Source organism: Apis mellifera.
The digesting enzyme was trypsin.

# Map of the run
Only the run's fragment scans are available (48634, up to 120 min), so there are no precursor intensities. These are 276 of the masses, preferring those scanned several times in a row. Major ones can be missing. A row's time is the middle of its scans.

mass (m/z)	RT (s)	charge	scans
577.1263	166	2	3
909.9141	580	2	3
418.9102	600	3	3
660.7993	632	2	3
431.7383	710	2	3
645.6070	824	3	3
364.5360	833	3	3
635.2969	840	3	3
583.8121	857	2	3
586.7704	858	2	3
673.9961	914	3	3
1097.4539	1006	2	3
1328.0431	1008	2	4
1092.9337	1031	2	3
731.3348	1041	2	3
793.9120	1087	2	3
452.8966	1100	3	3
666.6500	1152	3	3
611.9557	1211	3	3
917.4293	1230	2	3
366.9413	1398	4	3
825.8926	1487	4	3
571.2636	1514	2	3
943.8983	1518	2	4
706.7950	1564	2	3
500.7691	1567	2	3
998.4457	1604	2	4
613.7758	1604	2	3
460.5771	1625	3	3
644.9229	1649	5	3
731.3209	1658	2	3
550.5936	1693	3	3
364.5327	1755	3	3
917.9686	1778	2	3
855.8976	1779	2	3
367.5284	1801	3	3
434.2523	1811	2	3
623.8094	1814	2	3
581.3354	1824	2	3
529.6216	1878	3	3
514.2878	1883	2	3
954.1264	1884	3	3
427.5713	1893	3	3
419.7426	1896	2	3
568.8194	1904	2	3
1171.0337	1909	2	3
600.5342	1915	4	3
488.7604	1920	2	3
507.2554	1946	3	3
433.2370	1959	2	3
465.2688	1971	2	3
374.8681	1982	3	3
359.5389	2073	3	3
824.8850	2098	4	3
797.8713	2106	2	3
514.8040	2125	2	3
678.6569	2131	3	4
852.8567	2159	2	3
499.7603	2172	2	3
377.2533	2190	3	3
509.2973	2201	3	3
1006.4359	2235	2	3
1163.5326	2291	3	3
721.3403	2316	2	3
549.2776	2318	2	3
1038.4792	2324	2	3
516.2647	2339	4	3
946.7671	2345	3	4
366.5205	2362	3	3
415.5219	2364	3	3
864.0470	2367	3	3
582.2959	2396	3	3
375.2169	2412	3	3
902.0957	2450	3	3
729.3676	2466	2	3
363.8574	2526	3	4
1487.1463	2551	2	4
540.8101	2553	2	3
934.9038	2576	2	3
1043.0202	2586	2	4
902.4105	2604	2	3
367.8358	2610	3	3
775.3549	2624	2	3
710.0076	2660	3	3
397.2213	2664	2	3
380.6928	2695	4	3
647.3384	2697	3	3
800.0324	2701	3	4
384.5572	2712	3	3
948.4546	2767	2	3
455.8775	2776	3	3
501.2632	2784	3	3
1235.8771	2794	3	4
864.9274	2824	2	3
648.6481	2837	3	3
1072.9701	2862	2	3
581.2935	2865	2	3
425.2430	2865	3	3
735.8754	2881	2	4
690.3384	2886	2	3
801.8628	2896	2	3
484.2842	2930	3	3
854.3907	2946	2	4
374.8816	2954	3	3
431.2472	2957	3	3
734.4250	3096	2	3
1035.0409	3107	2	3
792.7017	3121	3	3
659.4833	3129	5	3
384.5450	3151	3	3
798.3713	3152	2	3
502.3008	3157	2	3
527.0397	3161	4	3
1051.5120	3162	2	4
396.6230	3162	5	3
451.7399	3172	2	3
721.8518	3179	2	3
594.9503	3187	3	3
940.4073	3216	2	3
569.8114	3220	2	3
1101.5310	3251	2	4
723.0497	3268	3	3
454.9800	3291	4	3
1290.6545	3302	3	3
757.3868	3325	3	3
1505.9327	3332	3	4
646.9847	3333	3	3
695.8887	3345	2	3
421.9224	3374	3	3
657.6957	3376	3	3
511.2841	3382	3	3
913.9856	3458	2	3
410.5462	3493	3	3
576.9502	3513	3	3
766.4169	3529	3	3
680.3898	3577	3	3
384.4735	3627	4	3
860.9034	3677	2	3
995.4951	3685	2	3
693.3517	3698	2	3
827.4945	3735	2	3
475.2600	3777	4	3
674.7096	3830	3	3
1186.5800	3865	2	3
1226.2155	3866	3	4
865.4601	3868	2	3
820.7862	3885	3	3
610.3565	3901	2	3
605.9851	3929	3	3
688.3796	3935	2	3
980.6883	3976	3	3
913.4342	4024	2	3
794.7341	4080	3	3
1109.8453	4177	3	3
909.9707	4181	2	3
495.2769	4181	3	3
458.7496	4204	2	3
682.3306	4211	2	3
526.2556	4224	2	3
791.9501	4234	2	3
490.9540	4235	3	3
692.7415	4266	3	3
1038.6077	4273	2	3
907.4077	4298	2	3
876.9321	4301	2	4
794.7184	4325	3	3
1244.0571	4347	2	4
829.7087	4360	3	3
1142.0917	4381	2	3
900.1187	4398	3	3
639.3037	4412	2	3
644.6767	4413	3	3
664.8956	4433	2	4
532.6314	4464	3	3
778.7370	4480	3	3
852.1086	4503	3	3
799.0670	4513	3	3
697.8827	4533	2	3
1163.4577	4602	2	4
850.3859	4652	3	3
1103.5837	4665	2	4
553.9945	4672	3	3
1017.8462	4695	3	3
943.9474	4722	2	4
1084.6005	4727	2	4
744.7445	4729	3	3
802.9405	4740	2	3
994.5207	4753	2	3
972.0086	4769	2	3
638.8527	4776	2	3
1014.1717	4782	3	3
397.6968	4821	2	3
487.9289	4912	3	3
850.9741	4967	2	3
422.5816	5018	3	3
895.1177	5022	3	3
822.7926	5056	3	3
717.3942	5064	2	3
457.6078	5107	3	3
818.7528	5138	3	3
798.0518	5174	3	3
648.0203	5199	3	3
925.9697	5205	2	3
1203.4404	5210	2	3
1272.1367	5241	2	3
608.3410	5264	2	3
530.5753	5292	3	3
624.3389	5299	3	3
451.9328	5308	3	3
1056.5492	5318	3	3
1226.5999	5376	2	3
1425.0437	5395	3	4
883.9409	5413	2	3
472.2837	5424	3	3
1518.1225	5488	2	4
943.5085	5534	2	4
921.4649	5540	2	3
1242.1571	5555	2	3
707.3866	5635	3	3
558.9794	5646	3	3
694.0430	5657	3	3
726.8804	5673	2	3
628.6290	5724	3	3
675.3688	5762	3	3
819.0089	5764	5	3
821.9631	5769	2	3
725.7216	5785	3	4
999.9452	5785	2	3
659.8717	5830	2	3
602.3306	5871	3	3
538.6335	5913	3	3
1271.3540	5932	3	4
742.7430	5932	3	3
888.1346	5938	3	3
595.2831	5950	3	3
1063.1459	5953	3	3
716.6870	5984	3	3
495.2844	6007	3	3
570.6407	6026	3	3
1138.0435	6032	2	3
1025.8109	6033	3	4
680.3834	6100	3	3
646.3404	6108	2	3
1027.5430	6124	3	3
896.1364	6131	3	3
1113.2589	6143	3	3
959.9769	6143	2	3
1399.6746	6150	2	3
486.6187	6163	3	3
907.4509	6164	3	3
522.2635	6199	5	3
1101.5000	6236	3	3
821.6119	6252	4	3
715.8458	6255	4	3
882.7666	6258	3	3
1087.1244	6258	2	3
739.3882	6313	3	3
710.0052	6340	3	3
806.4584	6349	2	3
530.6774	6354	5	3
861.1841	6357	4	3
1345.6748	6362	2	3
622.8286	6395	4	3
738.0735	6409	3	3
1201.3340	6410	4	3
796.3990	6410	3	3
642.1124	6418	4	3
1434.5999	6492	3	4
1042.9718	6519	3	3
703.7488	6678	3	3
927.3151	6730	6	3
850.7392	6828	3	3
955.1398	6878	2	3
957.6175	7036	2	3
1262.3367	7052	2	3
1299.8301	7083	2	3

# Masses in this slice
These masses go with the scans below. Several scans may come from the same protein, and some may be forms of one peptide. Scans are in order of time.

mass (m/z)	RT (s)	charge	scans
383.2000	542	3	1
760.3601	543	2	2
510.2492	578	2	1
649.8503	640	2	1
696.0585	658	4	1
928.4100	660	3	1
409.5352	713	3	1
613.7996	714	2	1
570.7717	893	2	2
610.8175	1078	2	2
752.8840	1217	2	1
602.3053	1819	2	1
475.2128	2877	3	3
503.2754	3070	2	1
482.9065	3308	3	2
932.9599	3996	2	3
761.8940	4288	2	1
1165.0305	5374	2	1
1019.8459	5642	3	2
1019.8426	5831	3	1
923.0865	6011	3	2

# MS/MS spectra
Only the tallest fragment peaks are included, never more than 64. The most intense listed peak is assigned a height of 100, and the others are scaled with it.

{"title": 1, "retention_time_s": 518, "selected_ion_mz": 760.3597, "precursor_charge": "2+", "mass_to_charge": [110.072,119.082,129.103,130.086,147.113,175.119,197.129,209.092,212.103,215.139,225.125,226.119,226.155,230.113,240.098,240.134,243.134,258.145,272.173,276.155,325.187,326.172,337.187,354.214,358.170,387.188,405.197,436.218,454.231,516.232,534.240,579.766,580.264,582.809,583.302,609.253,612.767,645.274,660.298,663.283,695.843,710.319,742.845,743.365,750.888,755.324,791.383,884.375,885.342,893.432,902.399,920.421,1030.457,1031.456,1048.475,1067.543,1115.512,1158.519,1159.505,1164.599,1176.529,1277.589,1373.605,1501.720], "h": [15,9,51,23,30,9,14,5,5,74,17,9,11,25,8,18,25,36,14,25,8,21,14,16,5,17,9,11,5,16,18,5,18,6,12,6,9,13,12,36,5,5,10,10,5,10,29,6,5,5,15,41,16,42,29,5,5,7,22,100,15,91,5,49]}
Likeliest peptide: ELTQQEKEEEEK
P(correct): 99%
Not ruled out: none
Source protein: Heat shock 70 kDa protein 4 isoform X1 (LOC408706, A0A7M7R918)
Fragment ions: 129.103 (y1-H2O), 130.086 (y1-NH3), 147.113 (y1), 212.103 (int(TQ-H2O)), 215.139 (a2), 225.125 (b2-H2O), 230.113 (int(TQ)), 243.134 (b2), 258.145 (y2-H2O), 276.155 (y2), 326.172 (b3-H2O), 358.170 (int(TQQ)), 387.188 (y3-H2O), 405.197 (y3), 454.231 (b4-H2O), 516.232 (y4-H2O), 534.240 (y4), 579.766 (y9-H2O²⁺), 580.264 (y9-NH3²⁺), 645.274 (y5-H2O), 663.283 (y5), 695.843 (y11²⁺), 791.383 (y6), 902.399 (y7-H2O), 920.421 (y7), 1030.457 (y8-H2O), 1031.456 (y8-NH3), 1048.475 (y8), 1115.512 (b9), 1158.519 (y9-H2O), 1159.505 (y9-NH3), 1176.529 (y9), 1277.589 (y10), 1373.605 (b11)

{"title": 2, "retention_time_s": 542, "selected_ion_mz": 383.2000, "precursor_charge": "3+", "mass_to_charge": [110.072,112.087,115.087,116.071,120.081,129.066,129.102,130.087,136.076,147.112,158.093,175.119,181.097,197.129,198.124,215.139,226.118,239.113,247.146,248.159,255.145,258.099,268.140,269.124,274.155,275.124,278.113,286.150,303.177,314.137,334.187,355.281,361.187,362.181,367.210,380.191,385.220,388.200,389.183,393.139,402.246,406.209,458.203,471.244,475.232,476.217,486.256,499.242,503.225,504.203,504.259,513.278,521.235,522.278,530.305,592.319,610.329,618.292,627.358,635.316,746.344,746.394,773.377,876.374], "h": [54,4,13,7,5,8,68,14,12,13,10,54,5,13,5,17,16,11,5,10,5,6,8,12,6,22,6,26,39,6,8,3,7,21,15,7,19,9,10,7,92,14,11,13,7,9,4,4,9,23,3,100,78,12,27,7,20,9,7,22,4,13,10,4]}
Likeliest peptide: KYNDPQVQR
P(correct): 99%
Not ruled out: none
Source protein: Heat shock 70 kDa protein 4 isoform X1 (LOC408706, A0A7M7R918)
Fragment ions: 112.087 (immonium R-NH3), 136.076 (immonium Y), 158.093 (y1-NH3), 175.119 (y1), 198.124 (int(PQ-CO)), 226.118 (int(PQ)), 274.155 (b2-H2O), 278.113 (int(YN)), 286.150 (y2-NH3), 303.177 (y2), 385.220 (y3-NH3), 388.200 (b3-H2O), 389.183 (b3-NH3), 393.139 (int(YND)), 402.246 (y3), 406.209 (b3), 503.225 (b4-H2O), 513.278 (y4-NH3), 521.235 (b4), 530.305 (y4), 610.329 (y5-NH3), 618.292 (b5), 627.358 (y5), 746.344 (b6)

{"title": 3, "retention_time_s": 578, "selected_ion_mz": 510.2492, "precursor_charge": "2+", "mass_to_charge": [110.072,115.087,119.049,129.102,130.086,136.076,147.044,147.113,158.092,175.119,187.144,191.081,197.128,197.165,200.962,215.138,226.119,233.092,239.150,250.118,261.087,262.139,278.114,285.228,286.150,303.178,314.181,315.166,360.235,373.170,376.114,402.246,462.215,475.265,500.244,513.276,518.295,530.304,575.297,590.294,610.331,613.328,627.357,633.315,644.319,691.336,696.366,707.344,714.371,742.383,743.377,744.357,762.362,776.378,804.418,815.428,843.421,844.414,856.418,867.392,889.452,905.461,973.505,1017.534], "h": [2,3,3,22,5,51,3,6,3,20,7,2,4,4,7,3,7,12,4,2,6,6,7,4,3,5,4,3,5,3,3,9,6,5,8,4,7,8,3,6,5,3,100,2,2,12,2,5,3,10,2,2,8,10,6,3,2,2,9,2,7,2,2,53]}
Against scan 2, this peptide measures about 128.09 Da lighter. The peaks in common include scan 2's y1, y2, y3, y4 and y5. Shifted by that mass: scan 2's b3 to 278.114 (b2 here).
Likeliest peptide: YNDPQVQR
P(correct): 99%
Not ruled out: none
Source protein: Heat shock 70 kDa protein 4 isoform X1 (LOC408706, A0A7M7R918)
Fragment ions: 136.076 (immonium Y), 158.092 (y1-NH3), 175.119 (y1), 226.119 (int(PQ)), 250.118 (a2), 261.087 (b2-NH3), 278.114 (b2), 286.150 (y2-NH3), 303.178 (y2), 314.181 (y5²⁺), 376.114 (b3-NH3), 402.246 (y3), 513.276 (y4-NH3), 530.304 (y4), 610.331 (y5-NH3), 627.357 (y5), 742.383 (y6)

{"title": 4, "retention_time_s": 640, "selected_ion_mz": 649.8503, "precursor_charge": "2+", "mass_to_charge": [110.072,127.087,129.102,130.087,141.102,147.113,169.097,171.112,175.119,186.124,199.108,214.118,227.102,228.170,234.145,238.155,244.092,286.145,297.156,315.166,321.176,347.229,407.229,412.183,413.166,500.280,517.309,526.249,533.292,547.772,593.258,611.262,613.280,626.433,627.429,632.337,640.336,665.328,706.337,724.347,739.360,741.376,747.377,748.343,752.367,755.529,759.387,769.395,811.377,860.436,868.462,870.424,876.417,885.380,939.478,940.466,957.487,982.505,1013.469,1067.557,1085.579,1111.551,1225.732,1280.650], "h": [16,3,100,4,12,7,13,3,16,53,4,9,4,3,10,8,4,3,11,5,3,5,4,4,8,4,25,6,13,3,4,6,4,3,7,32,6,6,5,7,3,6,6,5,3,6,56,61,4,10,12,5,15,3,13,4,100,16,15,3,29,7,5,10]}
Likeliest peptide: NVKPTPEGELSK
P(correct): 99%
Not ruled out: none
Source protein: Heat shock 70 kDa protein 4 isoform X1 (LOC408706, A0A7M7R918)
Fragment ions: 129.102 (y1-H2O), 130.087 (y1-NH3), 147.113 (y1), 186.124 (a2), 214.118 (b2), 234.145 (y2), 347.229 (y3), 413.166 (int(PEGE)), 526.249 (int(PEGEL)), 533.292 (y5), 611.262 (int(PTPEGE)), 613.280 (int(PEGELS)), 741.376 (y7-H2O), 759.387 (y7), 860.436 (y8), 939.478 (y9-H2O), 940.466 (y9-NH3), 957.487 (y9), 1085.579 (y10)
Likely also present: GKENVHDTIQR (2+, m/z 648.84): 175.119 (y1), 315.166 (b3), 517.309 (y4), 632.337 (y5), 769.395 (y6), 868.462 (y7), 982.505 (y8), 1111.551 (y9)

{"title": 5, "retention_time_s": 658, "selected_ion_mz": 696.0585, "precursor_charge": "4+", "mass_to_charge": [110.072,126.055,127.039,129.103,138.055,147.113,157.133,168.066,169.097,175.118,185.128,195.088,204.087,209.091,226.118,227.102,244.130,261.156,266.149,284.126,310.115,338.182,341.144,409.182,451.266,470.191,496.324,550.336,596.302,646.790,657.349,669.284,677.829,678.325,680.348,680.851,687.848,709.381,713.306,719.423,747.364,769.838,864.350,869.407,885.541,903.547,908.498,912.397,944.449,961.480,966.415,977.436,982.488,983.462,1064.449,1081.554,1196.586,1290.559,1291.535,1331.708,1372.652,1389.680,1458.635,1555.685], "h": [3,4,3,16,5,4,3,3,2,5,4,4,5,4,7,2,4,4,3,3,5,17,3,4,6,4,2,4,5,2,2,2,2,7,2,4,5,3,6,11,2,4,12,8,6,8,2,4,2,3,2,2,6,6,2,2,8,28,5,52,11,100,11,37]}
Likeliest peptide: DKPDQEAQANEPPAPESDDKNDENK
P(correct): 99%
Not ruled out: none
Source protein: a variant or close relative of Heat shock 70 kDa protein 4 isoform X1 (LOC408706, A0A7M7R918)
Fragment ions: 129.103 (y1-H2O), 147.113 (y1), 226.118 (b2-H2O), 227.102 (b2-NH3), 244.130 (b2), 261.156 (y2), 266.149 (int(PPA)), 284.126 (b5-NH3²⁺), 341.144 (int(PDQ)), 470.191 (int(PDQE)), 669.284 (int(PDQEAQ)), 713.306 (b6), 747.364 (y6), 769.838 (y14-NH3²⁺), 912.397 (b8), 966.415 (b9-NH3), 1064.449 (y9), 1290.559 (y11), 1458.635 (y13), 1555.685 (y14)

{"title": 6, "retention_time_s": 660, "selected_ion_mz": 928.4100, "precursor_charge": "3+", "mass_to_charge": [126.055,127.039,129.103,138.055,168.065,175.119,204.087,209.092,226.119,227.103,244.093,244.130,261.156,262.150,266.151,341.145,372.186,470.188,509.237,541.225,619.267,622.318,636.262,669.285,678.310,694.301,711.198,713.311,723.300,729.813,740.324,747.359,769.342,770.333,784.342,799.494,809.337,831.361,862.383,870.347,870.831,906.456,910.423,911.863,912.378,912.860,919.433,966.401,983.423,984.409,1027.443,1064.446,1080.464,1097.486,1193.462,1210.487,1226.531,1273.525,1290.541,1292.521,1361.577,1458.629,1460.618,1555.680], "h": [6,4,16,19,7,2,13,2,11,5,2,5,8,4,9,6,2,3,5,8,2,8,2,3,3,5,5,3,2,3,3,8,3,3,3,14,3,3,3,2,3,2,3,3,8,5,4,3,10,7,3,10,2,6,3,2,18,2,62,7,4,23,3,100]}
Likeliest peptide: DKPDQEAQANEPPAPESDDKNDENK as its M+2 isotope
P(correct): 99%
Not ruled out: none
Source protein: a variant or close relative of Heat shock 70 kDa protein 4 isoform X1 (LOC408706, A0A7M7R918)
Fragment ions: 129.103 (y1-H2O), 226.119 (b2-H2O), 227.103 (b2-NH3), 244.093 (int(DQ)), 244.130 (b2), 261.156 (y2), 266.151 (int(PPA)), 341.145 (int(PDQ)), 372.186 (y3-H2O), 470.188 (int(PDQE)), 541.225 (int(PDQEA)), 619.267 (y5), 669.285 (int(PDQEAQ)), 713.311 (b6), 729.813 (y13²⁺), 747.359 (y6), 769.342 (y14-H2O²⁺), 784.342 (b7), 862.383 (y7), 966.401 (b9-NH3), 1064.446 (y9), 1080.464 (b10-NH3), 1097.486 (b10), 1226.531 (b11), 1273.525 (y11-NH3), 1290.541 (y11), 1361.577 (y12), 1458.629 (y13), 1555.680 (y14)

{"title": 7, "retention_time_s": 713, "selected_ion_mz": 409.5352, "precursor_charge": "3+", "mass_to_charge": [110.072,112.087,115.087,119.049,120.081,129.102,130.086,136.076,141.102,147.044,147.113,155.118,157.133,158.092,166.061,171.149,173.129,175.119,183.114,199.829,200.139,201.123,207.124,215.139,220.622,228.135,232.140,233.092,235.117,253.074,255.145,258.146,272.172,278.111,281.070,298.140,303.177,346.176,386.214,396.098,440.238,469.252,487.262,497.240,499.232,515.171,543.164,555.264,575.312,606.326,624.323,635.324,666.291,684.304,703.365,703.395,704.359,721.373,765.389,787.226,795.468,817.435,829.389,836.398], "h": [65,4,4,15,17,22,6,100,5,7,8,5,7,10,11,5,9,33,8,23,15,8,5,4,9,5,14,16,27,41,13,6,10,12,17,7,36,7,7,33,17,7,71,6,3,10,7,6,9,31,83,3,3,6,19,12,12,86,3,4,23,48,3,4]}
Likeliest peptide: YNIDPHTNPR
P(correct): 99%
Not ruled out: none
Source protein: Heat shock 70 kDa protein 4 isoform X1 (LOC408706, A0A7M7R918)
Fragment ions: 110.072 (immonium H), 112.087 (immonium R-NH3), 136.076 (immonium Y), 158.092 (y1-NH3), 175.119 (y1), 200.139 (int(NI-CO)), 207.124 (int(PH-CO)), 228.135 (int(NI)), 235.117 (int(PH)), 255.145 (y2-NH3), 272.172 (y2), 278.111 (b2), 386.214 (y3), 469.252 (y4-H2O), 487.262 (y4), 624.323 (y5), 703.365 (y6-H2O), 721.373 (y6), 836.398 (y7)

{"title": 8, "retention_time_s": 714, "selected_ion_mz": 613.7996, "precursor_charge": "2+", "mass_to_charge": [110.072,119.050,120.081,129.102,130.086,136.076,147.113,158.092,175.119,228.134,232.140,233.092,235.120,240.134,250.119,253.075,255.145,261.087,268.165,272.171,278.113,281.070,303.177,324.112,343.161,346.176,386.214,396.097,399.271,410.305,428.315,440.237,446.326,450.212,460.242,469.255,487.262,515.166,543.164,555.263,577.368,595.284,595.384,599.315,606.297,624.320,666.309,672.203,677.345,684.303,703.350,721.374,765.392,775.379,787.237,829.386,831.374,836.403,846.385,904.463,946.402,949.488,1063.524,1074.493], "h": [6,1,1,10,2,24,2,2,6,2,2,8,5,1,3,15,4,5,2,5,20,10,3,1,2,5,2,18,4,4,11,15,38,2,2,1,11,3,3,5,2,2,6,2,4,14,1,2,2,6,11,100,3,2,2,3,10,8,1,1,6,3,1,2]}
The same neutral mass as scan 7, in a different charge state and at about the same time. Shared peaks include that scan's b2, y1, y2, y3, y4, y5, y6 and y7.
Likeliest peptide: YNIDPHTNPR
P(correct): 99%
Not ruled out: none
Source protein: Heat shock 70 kDa protein 4 isoform X1 (LOC408706, A0A7M7R918)
Fragment ions: 110.072 (immonium H), 136.076 (immonium Y), 158.092 (y1-NH3), 175.119 (y1), 228.134 (int(NI)), 235.120 (int(PH)), 250.119 (a2), 255.145 (y2-NH3), 261.087 (b2-NH3), 272.171 (y2), 278.113 (b2), 343.161 (int(NID)), 386.214 (y3), 450.212 (int(PHTN)), 469.255 (y4-H2O), 487.262 (y4), 624.320 (y5), 721.374 (y6), 836.403 (y7), 949.488 (y8), 1063.524 (y9)

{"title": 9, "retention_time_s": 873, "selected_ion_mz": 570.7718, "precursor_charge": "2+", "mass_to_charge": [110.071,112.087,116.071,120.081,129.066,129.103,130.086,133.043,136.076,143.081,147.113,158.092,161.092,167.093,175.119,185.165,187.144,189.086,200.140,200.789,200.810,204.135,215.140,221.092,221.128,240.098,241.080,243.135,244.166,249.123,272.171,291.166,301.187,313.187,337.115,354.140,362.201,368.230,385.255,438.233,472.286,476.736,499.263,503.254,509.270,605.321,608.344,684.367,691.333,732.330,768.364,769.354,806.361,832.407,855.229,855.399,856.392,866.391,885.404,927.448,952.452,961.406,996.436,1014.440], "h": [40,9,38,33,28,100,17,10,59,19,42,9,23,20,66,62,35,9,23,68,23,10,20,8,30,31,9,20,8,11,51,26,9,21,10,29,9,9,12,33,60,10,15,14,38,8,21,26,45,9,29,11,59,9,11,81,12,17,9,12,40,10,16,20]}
Likeliest peptide: STPSC[Carbamidomethyl]VAFSGK
P(correct): 99%
Not ruled out: none
Source protein: Heat shock 70 kDa protein 4 isoform X1 (LOC408706, A0A7M7R918)
Fragment ions: 120.081 (immonium F), 129.103 (y1-H2O), 130.086 (y1-NH3), 133.043 (immonium C(cam)), 147.113 (y1), 161.092 (a2), 189.086 (b2), 204.135 (y2), 291.166 (y3), 438.233 (y4), 476.736 (y9²⁺), 509.270 (y5), 608.344 (y6), 768.364 (y7), 855.399 (y8), 952.452 (y9)

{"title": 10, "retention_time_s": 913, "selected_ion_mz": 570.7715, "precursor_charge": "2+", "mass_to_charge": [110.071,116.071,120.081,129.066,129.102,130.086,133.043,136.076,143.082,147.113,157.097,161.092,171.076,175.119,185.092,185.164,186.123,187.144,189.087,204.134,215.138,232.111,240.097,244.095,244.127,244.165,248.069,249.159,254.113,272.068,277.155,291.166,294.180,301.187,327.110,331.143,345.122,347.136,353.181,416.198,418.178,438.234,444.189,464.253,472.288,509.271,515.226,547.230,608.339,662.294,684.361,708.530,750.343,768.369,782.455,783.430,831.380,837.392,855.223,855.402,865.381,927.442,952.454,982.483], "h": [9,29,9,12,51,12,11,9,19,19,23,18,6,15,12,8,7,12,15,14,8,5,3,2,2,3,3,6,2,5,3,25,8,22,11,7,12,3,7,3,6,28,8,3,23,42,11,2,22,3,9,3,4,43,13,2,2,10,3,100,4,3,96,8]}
Same precursor as scan 9. Shared peaks include that scan's y2, y3, y4, y5, y6, y7, y8 and y9.
Likeliest peptide: STPSC[Carbamidomethyl]VAFSGK
P(correct): 99%
Not ruled out: none
Source protein: Heat shock 70 kDa protein 4 isoform X1 (LOC408706, A0A7M7R918)
Fragment ions: 120.081 (immonium F), 129.102 (y1-H2O), 130.086 (y1-NH3), 133.043 (immonium C(cam)), 147.113 (y1), 157.097 (int(PS-CO)), 161.092 (a2), 171.076 (b2-H2O), 185.092 (int(PS)), 186.123 (y2-H2O), 189.087 (b2), 204.134 (y2), 248.069 (int(SC[Carbamidomethyl])), 291.166 (y3), 327.110 (int(PSC[Carbamidomethyl]-H2O)), 331.143 (int(C[Carbamidomethyl]VA)), 345.122 (int(PSC[Carbamidomethyl])), 347.136 (int(SC[Carbamidomethyl]V)), 418.178 (int(SC[Carbamidomethyl]VA)), 438.234 (y4), 444.189 (int(PSC[Carbamidomethyl]V)), 509.271 (y5), 515.226 (int(PSC[Carbamidomethyl]VA)), 608.339 (y6), 662.294 (int(PSC[Carbamidomethyl]VAF)), 768.369 (y7), 837.392 (y8-H2O), 855.402 (y8), 952.454 (y9)

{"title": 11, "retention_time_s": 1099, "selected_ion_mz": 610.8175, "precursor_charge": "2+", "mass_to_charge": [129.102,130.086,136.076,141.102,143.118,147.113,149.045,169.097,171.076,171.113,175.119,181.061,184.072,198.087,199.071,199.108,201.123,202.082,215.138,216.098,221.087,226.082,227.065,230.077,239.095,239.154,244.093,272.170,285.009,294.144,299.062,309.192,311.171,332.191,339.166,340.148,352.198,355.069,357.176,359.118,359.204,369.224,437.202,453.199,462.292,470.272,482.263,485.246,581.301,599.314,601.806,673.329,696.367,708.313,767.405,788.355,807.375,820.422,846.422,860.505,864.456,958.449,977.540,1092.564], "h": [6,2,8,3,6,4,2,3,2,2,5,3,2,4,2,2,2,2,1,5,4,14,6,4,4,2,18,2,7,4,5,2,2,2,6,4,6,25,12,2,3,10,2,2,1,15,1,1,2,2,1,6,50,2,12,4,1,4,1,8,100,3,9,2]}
Likeliest peptide: QDLPAPETPPR
P(correct): 99%
Not ruled out: none
Source protein: Heat shock 70 kDa protein 4 isoform X1 (LOC408706, A0A7M7R918)
Fragment ions: 141.102 (int(PA-CO)), 169.097 (int(PA)), 171.113 (int(TP-CO)), 175.119 (y1), 199.108 (int(TP)), 216.098 (a2), 226.082 (b2-H2O), 227.065 (b2-NH3), 244.093 (b2), 272.170 (y2), 339.166 (b3-H2O), 340.148 (b3-NH3), 352.198 (y3-NH3), 357.176 (b3), 369.224 (y3), 437.202 (b4-NH3), 470.272 (y4), 581.301 (y5-H2O), 599.314 (y5), 601.806 (precursor-H2O²⁺), 696.367 (y6), 767.405 (y7), 864.456 (y8), 977.540 (y9), 1092.564 (y10)

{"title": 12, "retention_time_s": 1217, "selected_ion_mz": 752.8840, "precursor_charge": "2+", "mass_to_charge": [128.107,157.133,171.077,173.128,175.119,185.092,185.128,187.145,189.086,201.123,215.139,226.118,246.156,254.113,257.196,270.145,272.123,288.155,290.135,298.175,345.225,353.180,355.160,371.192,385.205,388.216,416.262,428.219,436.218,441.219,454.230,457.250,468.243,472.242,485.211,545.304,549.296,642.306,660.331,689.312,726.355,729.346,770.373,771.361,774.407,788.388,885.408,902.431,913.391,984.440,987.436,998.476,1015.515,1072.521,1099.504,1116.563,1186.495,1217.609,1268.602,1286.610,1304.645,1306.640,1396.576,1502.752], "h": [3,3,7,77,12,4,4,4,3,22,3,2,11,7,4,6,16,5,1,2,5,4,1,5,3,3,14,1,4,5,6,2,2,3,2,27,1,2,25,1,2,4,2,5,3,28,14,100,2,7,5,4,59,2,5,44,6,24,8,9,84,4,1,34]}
Likeliest peptide: TVSTTLNQDEAVAR
P(correct): 99%
Not ruled out: none
Source protein: Heat shock 70 kDa protein 4 isoform X1 (LOC408706, A0A7M7R918)
Fragment ions: 171.077 (int(ST-H2O)), 173.128 (a2), 175.119 (y1), 187.145 (int(TL-CO)), 189.086 (int(ST)), 201.123 (b2), 215.139 (int(TL)), 246.156 (y2), 270.145 (b3-H2O), 272.123 (int(STT-H2O)), 288.155 (b3), 290.135 (int(STT)), 345.225 (y3), 371.192 (b4-H2O), 416.262 (y4), 472.242 (b5-H2O), 545.304 (y5), 660.331 (y6), 770.373 (y7-H2O), 771.361 (y7-NH3), 788.388 (y7), 885.408 (y8-NH3), 902.431 (y8), 1015.515 (y9), 1116.563 (y10), 1217.609 (y11), 1304.645 (y12)

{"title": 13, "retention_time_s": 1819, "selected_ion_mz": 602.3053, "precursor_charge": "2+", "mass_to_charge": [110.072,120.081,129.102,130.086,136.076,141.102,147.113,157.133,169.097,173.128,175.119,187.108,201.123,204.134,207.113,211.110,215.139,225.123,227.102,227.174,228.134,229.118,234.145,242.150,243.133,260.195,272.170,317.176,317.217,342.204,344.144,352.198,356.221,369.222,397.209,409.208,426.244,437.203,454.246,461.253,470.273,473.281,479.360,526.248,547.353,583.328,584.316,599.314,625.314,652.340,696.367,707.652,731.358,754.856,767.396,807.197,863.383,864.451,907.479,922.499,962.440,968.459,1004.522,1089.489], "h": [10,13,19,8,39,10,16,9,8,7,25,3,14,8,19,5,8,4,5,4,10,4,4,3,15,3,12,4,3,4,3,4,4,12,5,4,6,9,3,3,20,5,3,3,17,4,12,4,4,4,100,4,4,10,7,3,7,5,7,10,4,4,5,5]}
Relative to scan 11, this peptide measures about 17.02 Da lighter. Shared peaks include scan 11's y1, y2, y3, y4, y5, y6, y7 and y8.
Likeliest peptide: [Gln->pyro-Glu]-QDLPAPETPPR
P(correct): 95%
Not ruled out: none
Source protein: Heat shock 70 kDa protein 4 isoform X1 (LOC408706, A0A7M7R918)
Fragment ions: 175.119 (y1), 272.170 (y2), 352.198 (y3-NH3), 369.222 (y3), 397.209 (int(DLPA)), 409.208 (a4), 437.203 (b4), 470.273 (y4), 599.314 (y5), 696.367 (y6), 767.396 (y7), 864.451 (y8)

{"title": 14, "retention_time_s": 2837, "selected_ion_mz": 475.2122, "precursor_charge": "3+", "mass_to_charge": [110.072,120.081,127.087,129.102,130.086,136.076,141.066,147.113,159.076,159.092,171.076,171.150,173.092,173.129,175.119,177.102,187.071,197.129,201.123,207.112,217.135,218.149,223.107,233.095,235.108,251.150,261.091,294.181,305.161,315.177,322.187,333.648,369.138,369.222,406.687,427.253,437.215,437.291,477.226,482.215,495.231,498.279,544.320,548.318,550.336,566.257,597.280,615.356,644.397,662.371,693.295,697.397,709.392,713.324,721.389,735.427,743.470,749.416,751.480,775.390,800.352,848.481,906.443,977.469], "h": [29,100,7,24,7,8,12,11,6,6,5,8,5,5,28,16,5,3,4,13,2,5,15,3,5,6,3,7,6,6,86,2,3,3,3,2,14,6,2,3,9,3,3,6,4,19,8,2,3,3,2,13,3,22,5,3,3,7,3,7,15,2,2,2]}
Likeliest peptide: ADMEAMC[Carbamidomethyl]AHLFK
P(correct): 99%
Not ruled out: none
Source protein: Heat shock 70 kDa protein 4 isoform X1 (LOC408706, A0A7M7R918)
Fragment ions: 110.072 (immonium H), 120.081 (immonium F), 129.102 (y1-H2O), 130.086 (y1-NH3), 147.113 (y1), 159.076 (a2), 187.071 (b2), 294.181 (y2), 322.187 (int(AHL)), 482.215 (int(C[Carbamidomethyl]AHL)), 544.320 (y4), 615.356 (y5), 775.390 (y6), 977.469 (y8)

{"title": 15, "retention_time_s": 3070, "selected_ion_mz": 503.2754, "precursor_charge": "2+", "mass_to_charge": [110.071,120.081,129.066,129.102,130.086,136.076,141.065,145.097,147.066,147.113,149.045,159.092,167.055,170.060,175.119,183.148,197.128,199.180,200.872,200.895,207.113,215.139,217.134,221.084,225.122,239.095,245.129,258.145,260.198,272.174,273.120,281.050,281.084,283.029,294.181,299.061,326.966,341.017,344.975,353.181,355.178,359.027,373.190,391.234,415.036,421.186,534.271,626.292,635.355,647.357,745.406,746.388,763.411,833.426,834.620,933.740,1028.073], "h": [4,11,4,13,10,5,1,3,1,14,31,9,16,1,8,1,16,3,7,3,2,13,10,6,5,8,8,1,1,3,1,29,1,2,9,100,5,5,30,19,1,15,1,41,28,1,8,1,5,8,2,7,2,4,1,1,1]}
Likeliest peptide: ELQMLPFK
P(correct): 90%
Not ruled out: none
Source protein: Heat shock 70 kDa protein 4 isoform X1 (LOC408706, A0A7M7R918)
Fragment ions: 120.081 (immonium F), 129.102 (y1-H2O), 130.086 (y1-NH3), 147.113 (y1), 215.139 (a2), 225.122 (b2-H2O), 294.181 (y2), 353.181 (b3-H2O), 373.190 (int(LQM)), 391.234 (y3), 635.355 (y5), 746.388 (y6-NH3), 763.411 (y6)

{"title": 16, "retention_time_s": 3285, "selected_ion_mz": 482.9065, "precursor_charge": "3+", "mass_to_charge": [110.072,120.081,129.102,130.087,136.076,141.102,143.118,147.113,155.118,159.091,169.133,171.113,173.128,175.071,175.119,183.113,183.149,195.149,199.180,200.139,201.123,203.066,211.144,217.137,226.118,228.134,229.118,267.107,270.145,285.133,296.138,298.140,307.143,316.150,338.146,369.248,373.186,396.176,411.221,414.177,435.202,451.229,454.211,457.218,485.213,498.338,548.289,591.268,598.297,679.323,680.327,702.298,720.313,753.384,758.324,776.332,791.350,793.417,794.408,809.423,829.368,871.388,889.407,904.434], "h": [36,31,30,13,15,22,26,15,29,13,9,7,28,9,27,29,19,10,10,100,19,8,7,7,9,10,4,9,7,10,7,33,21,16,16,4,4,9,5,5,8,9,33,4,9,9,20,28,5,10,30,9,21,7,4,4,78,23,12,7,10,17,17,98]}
Likeliest peptide: NIDSILAEHFC[Carbamidomethyl]K
P(correct): 99%
Not ruled out: none
Source protein: Heat shock 70 kDa protein 4 isoform X1 (LOC408706, A0A7M7R918)
Fragment ions: 110.072 (immonium H), 120.081 (immonium F), 129.102 (y1-H2O), 130.087 (y1-NH3), 147.113 (y1), 173.128 (int(SI-CO)), 175.071 (int(DS-CO)), 183.113 (int(SI-H2O)), 200.139 (a2), 201.123 (int(SI)), 203.066 (int(DS)), 228.134 (b2), 229.118 (int(ID)), 267.107 (int(EH)), 285.133 (int(HF)), 296.138 (y4²⁺), 298.140 (int(IDS-H2O)), 307.143 (y2), 316.150 (int(IDS)), 338.146 (int(AEH)), 396.176 (y6²⁺), 414.177 (int(EHF)), 451.229 (int(LAEH)), 454.211 (y3), 485.213 (int(AEHF)), 591.268 (y4), 702.298 (y5-H2O), 720.313 (y5), 791.350 (y6), 904.434 (y7)

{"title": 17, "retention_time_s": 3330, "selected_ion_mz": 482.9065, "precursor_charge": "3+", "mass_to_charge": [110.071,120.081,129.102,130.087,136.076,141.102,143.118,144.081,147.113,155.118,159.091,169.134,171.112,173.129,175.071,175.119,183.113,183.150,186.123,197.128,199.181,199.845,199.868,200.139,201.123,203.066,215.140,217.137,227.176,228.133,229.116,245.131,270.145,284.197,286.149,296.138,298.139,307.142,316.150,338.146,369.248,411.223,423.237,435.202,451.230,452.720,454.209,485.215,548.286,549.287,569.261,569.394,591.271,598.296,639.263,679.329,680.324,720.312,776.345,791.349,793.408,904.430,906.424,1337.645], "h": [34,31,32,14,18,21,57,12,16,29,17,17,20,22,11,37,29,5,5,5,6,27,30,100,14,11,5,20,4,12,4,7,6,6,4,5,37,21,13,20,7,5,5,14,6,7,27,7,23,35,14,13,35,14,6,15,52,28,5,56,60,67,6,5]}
Same precursor as scan 16. The peaks in common include scan 16's y1, y2, y3, y4, y4²⁺, y5, y6 and y7.
Likeliest peptide: NIDSILAEHFC[Carbamidomethyl]K
P(correct): 99%
Not ruled out: none
Source protein: Heat shock 70 kDa protein 4 isoform X1 (LOC408706, A0A7M7R918)
Fragment ions: 110.071 (immonium H), 120.081 (immonium F), 129.102 (y1-H2O), 130.087 (y1-NH3), 147.113 (y1), 200.139 (a2), 228.133 (b2), 296.138 (y4²⁺), 298.139 (int(IDS-H2O)), 307.142 (y2), 316.150 (int(IDS)), 338.146 (int(AEH)), 451.230 (int(LAEH)), 452.720 (y7²⁺), 454.209 (y3), 485.215 (int(AEHF)), 591.271 (y4), 720.312 (y5), 791.349 (y6), 904.430 (y7)

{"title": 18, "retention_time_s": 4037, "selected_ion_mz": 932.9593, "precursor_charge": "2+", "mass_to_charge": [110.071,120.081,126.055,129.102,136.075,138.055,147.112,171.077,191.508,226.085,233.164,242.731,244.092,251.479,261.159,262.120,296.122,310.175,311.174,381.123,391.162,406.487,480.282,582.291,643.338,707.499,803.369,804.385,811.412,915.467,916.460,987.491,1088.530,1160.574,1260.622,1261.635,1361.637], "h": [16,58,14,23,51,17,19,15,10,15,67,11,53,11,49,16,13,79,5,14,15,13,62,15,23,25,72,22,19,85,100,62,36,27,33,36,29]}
Likeliest peptide: LFNETTATALC[Carbamidomethyl]YGIYK
P(correct): 99%
Not ruled out: none
Source protein: Heat shock 70 kDa protein 4 isoform X1 (LOC408706, A0A7M7R918)
Fragment ions: 120.081 (immonium F), 129.102 (y1-H2O), 136.075 (immonium Y), 147.112 (y1), 233.164 (a2), 244.092 (int(NE)), 261.159 (b2), 310.175 (y2), 381.123 (int(C[Carbamidomethyl]YG)), 391.162 (int(FNE)), 480.282 (y4), 643.338 (y5), 803.369 (y6), 916.460 (y7), 987.491 (y8), 1088.530 (y9), 1260.622 (y11), 1261.635 (y11 M+1)

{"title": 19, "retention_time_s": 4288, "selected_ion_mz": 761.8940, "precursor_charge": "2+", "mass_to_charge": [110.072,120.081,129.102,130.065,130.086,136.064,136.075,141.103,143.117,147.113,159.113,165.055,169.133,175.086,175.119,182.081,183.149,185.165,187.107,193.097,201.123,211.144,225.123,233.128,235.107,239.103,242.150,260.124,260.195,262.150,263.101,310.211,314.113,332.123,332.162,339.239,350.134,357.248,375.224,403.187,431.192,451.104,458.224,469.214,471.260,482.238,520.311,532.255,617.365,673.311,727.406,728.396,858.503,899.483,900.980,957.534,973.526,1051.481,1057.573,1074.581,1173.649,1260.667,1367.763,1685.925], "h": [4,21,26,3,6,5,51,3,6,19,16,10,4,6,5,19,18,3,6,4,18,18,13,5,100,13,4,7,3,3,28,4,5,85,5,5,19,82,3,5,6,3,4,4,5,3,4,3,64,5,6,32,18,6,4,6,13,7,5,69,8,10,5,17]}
Likeliest peptide: DFSVTDIQPYPLK
P(correct): 99%
Not ruled out: none
Source protein: Heat shock 70 kDa protein 4 isoform X1 (LOC408706, A0A7M7R918)
Fragment ions: 120.081 (immonium F), 129.102 (y1-H2O), 130.086 (y1-NH3), 136.075 (immonium Y), 147.113 (y1), 159.113 (int(SV-CO)), 183.149 (int(PL-CO)), 187.107 (int(SV)), 201.123 (int(VT)), 211.144 (int(PL)), 235.107 (a2), 242.150 (int(IQ)), 260.195 (y2), 263.101 (b2), 332.123 (b3-H2O), 339.239 (y3-H2O), 350.134 (b3), 357.248 (y3), 431.192 (b4-H2O), 458.224 (int(TDIQ)), 471.260 (int(PYPL)), 520.311 (y4), 617.365 (y5), 728.396 (y6-NH3), 858.503 (y7), 973.526 (y8), 1074.581 (y9), 1173.649 (y10), 1260.667 (y11)

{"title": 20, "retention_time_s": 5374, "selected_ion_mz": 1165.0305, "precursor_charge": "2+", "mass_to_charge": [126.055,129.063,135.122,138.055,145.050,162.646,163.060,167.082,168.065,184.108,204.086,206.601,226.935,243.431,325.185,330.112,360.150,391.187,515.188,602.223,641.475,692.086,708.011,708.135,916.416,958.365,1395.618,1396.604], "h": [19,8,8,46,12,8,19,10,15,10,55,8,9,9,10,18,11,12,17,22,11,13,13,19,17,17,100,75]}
Likeliest peptide: QMSANSTTLPLNIEC[Carbamidomethyl]FMDEK
P(correct): 60%
Not ruled out: none
Source protein: Heat shock 70 kDa protein 4 isoform X1 (LOC408706, A0A7M7R918), if the peptide is right
Fragment ions: 325.185 (int(PLN)), 330.112 (b3-NH3), 360.150 (int(SANS)), 391.187 (y3), 515.188 (b5-NH3), 602.223 (b6-NH3), 916.416 (b9-H2O), 958.365 (y7), 1395.618 (y11)

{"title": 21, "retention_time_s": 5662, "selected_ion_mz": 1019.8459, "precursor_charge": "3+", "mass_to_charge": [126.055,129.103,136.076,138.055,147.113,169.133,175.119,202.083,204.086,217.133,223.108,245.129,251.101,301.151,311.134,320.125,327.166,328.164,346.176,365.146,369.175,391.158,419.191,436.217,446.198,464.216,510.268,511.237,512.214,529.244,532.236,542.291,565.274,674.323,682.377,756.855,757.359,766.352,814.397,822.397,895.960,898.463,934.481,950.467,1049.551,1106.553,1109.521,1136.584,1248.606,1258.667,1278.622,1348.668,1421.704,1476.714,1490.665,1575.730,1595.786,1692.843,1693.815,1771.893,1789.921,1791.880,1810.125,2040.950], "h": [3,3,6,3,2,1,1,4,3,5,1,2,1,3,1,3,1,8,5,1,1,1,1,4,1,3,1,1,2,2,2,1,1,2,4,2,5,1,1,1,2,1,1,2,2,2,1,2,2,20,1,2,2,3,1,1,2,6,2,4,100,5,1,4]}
Likeliest peptide: SNPFTLTASYSVPPSSYPQTHIGTYTIK
P(correct): 90%
Not ruled out: none
Source protein: Heat shock 70 kDa protein 4 isoform X1 (LOC408706, A0A7M7R918)
Fragment ions: 129.103 (y1-H2O), 136.076 (immonium Y), 147.113 (y1), 202.083 (b2), 217.133 (int(PF-CO)), 223.108 (int(SY-CO)), 245.129 (int(PF)), 251.101 (int(SY)), 327.166 (int(PQT)), 328.164 (int(PFT-H2O)), 346.176 (int(PFT)), 369.175 (int(PPSS)), 446.198 (b4), 529.244 (b5-H2O), 532.236 (int(PPSSY)), 682.377 (y6), 814.397 (b8-H2O), 1258.667 (y11), 1348.668 (b13-NH3), 1476.714 (y27-H2O²⁺), 1595.786 (y14), 1692.843 (y15), 1771.893 (y16-H2O), 1789.921 (y16)

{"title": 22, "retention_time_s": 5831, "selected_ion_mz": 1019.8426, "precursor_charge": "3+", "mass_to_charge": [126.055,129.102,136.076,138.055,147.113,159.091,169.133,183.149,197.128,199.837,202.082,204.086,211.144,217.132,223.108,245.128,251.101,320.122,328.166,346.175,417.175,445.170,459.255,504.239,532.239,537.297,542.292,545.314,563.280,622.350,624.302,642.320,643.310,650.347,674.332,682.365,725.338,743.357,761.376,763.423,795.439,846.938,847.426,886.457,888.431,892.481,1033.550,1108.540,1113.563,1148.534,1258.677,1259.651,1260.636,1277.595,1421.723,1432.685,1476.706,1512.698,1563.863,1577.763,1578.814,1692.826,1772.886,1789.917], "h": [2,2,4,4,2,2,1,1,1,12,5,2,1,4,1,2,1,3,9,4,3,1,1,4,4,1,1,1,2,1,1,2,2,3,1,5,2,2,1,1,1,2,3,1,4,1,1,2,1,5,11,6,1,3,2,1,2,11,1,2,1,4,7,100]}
Same precursor as scan 21, but 3 min later. The peaks in common include that scan's b2, y1, y6, y11, y15 and y16.
Likeliest peptide: SNPFTLTASYSVPPSSYPQTHIGTYTIK
P(correct): 90%
Not ruled out: none
Source protein: Heat shock 70 kDa protein 4 isoform X1 (LOC408706, A0A7M7R918)
Fragment ions: 129.102 (y1-H2O), 136.076 (immonium Y), 147.113 (y1), 169.133 (int(VP-CO)), 197.128 (int(VP)), 202.082 (b2), 217.132 (int(PF-CO)), 223.108 (int(SY-CO)), 245.128 (int(PF)), 251.101 (int(SY)), 328.166 (int(PFT-H2O)), 346.175 (int(PFT)), 532.239 (int(PPSSY)), 642.320 (b6-H2O), 643.310 (b6-NH3), 682.365 (y6), 761.376 (b7), 846.938 (y15²⁺), 886.457 (y16-H2O²⁺), 1033.550 (y9), 1113.563 (y20²⁺), 1258.677 (y11), 1421.723 (y12), 1692.826 (y15), 1772.886 (y16-NH3), 1789.917 (y16)

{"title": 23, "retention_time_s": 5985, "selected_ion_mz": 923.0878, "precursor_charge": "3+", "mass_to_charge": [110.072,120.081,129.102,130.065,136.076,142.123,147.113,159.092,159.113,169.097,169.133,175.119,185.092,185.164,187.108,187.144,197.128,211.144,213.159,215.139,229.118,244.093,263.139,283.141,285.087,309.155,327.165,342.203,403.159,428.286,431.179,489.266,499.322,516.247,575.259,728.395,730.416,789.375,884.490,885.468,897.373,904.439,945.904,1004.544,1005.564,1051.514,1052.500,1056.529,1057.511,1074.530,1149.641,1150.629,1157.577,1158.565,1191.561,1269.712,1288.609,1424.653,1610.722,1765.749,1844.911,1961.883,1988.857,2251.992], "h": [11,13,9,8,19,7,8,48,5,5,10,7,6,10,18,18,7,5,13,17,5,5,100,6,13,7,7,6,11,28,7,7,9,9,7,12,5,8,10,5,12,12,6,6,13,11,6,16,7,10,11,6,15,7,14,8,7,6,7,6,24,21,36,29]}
Likeliest peptide: LTWDPTQGEEGEMEIFGHNHPVPF
P(correct): 90%
Not ruled out: none
Source protein: Heat shock 70 kDa protein 4 isoform X1 (LOC408706, A0A7M7R918)
Fragment ions: 110.072 (immonium H), 120.081 (immonium F), 159.092 (immonium W), 187.144 (a2), 197.128 (b2-H2O), 215.139 (b2), 263.139 (y2), 309.155 (int(PTQ-H2O)), 327.165 (int(PTQ)), 403.159 (int(TWD)), 516.247 (b4), 904.439 (y8), 1051.514 (y9), 1424.653 (y12), 1610.722 (y14), 2251.992 (y20)

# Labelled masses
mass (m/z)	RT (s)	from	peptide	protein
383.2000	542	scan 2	KYNDPQVQR	Heat shock 70 kDa protein 4 isoform X1 (A0A7M7R918)
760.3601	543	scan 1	ELTQQEKEEEEK	Heat shock 70 kDa protein 4 isoform X1 (A0A7M7R918)
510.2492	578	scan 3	YNDPQVQR	Heat shock 70 kDa protein 4 isoform X1 (A0A7M7R918)
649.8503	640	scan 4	NVKPTPEGELSK	Heat shock 70 kDa protein 4 isoform X1 (A0A7M7R918)
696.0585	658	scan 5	DKPDQEAQANEPPAPESDDKNDENK	a variant or close relative of Heat shock 70 kDa protein 4 isoform X1 (A0A7M7R918)
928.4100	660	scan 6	DKPDQEAQANEPPAPESDDKNDENK as its M+2 isotope	a variant or close relative of Heat shock 70 kDa protein 4 isoform X1 (A0A7M7R918)
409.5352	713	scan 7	YNIDPHTNPR	Heat shock 70 kDa protein 4 isoform X1 (A0A7M7R918)
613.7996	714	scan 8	YNIDPHTNPR	Heat shock 70 kDa protein 4 isoform X1 (A0A7M7R918)
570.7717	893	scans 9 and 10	STPSC[Carbamidomethyl]VAFSGK	Heat shock 70 kDa protein 4 isoform X1 (A0A7M7R918)
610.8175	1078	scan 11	QDLPAPETPPR	Heat shock 70 kDa protein 4 isoform X1 (A0A7M7R918)
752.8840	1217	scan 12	TVSTTLNQDEAVAR	Heat shock 70 kDa protein 4 isoform X1 (A0A7M7R918)
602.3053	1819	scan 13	[Gln->pyro-Glu]-QDLPAPETPPR	Heat shock 70 kDa protein 4 isoform X1 (A0A7M7R918)
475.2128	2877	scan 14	ADMEAMC[Carbamidomethyl]AHLFK	Heat shock 70 kDa protein 4 isoform X1 (A0A7M7R918)
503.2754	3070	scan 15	ELQMLPFK	Heat shock 70 kDa protein 4 isoform X1 (A0A7M7R918)
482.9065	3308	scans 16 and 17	NIDSILAEHFC[Carbamidomethyl]K	Heat shock 70 kDa protein 4 isoform X1 (A0A7M7R918)
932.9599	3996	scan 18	LFNETTATALC[Carbamidomethyl]YGIYK	Heat shock 70 kDa protein 4 isoform X1 (A0A7M7R918)
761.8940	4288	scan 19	DFSVTDIQPYPLK	Heat shock 70 kDa protein 4 isoform X1 (A0A7M7R918)
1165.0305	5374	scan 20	QMSANSTTLPLNIEC[Carbamidomethyl]FMDEK (uncertain)	Heat shock 70 kDa protein 4 isoform X1 (A0A7M7R918), if the peptide is right
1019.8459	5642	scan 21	SNPFTLTASYSVPPSSYPQTHIGTYTIK	Heat shock 70 kDa protein 4 isoform X1 (A0A7M7R918)
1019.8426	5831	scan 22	SNPFTLTASYSVPPSSYPQTHIGTYTIK	Heat shock 70 kDa protein 4 isoform X1 (A0A7M7R918)
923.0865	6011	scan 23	LTWDPTQGEEGEMEIFGHNHPVPF	Heat shock 70 kDa protein 4 isoform X1 (A0A7M7R918)

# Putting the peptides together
- Scans 1, 2, 3, 4, 5, 6, 7, 8, 9, 10, 11, 12, 13, 14, 15, 16, 17, 18, 19, 21, 22 and 23: 16 peptides of Heat shock 70 kDa protein 4 isoform X1 (LOC408706, A0A7M7R918) or of its close relatives. Scan 20 may belong here too.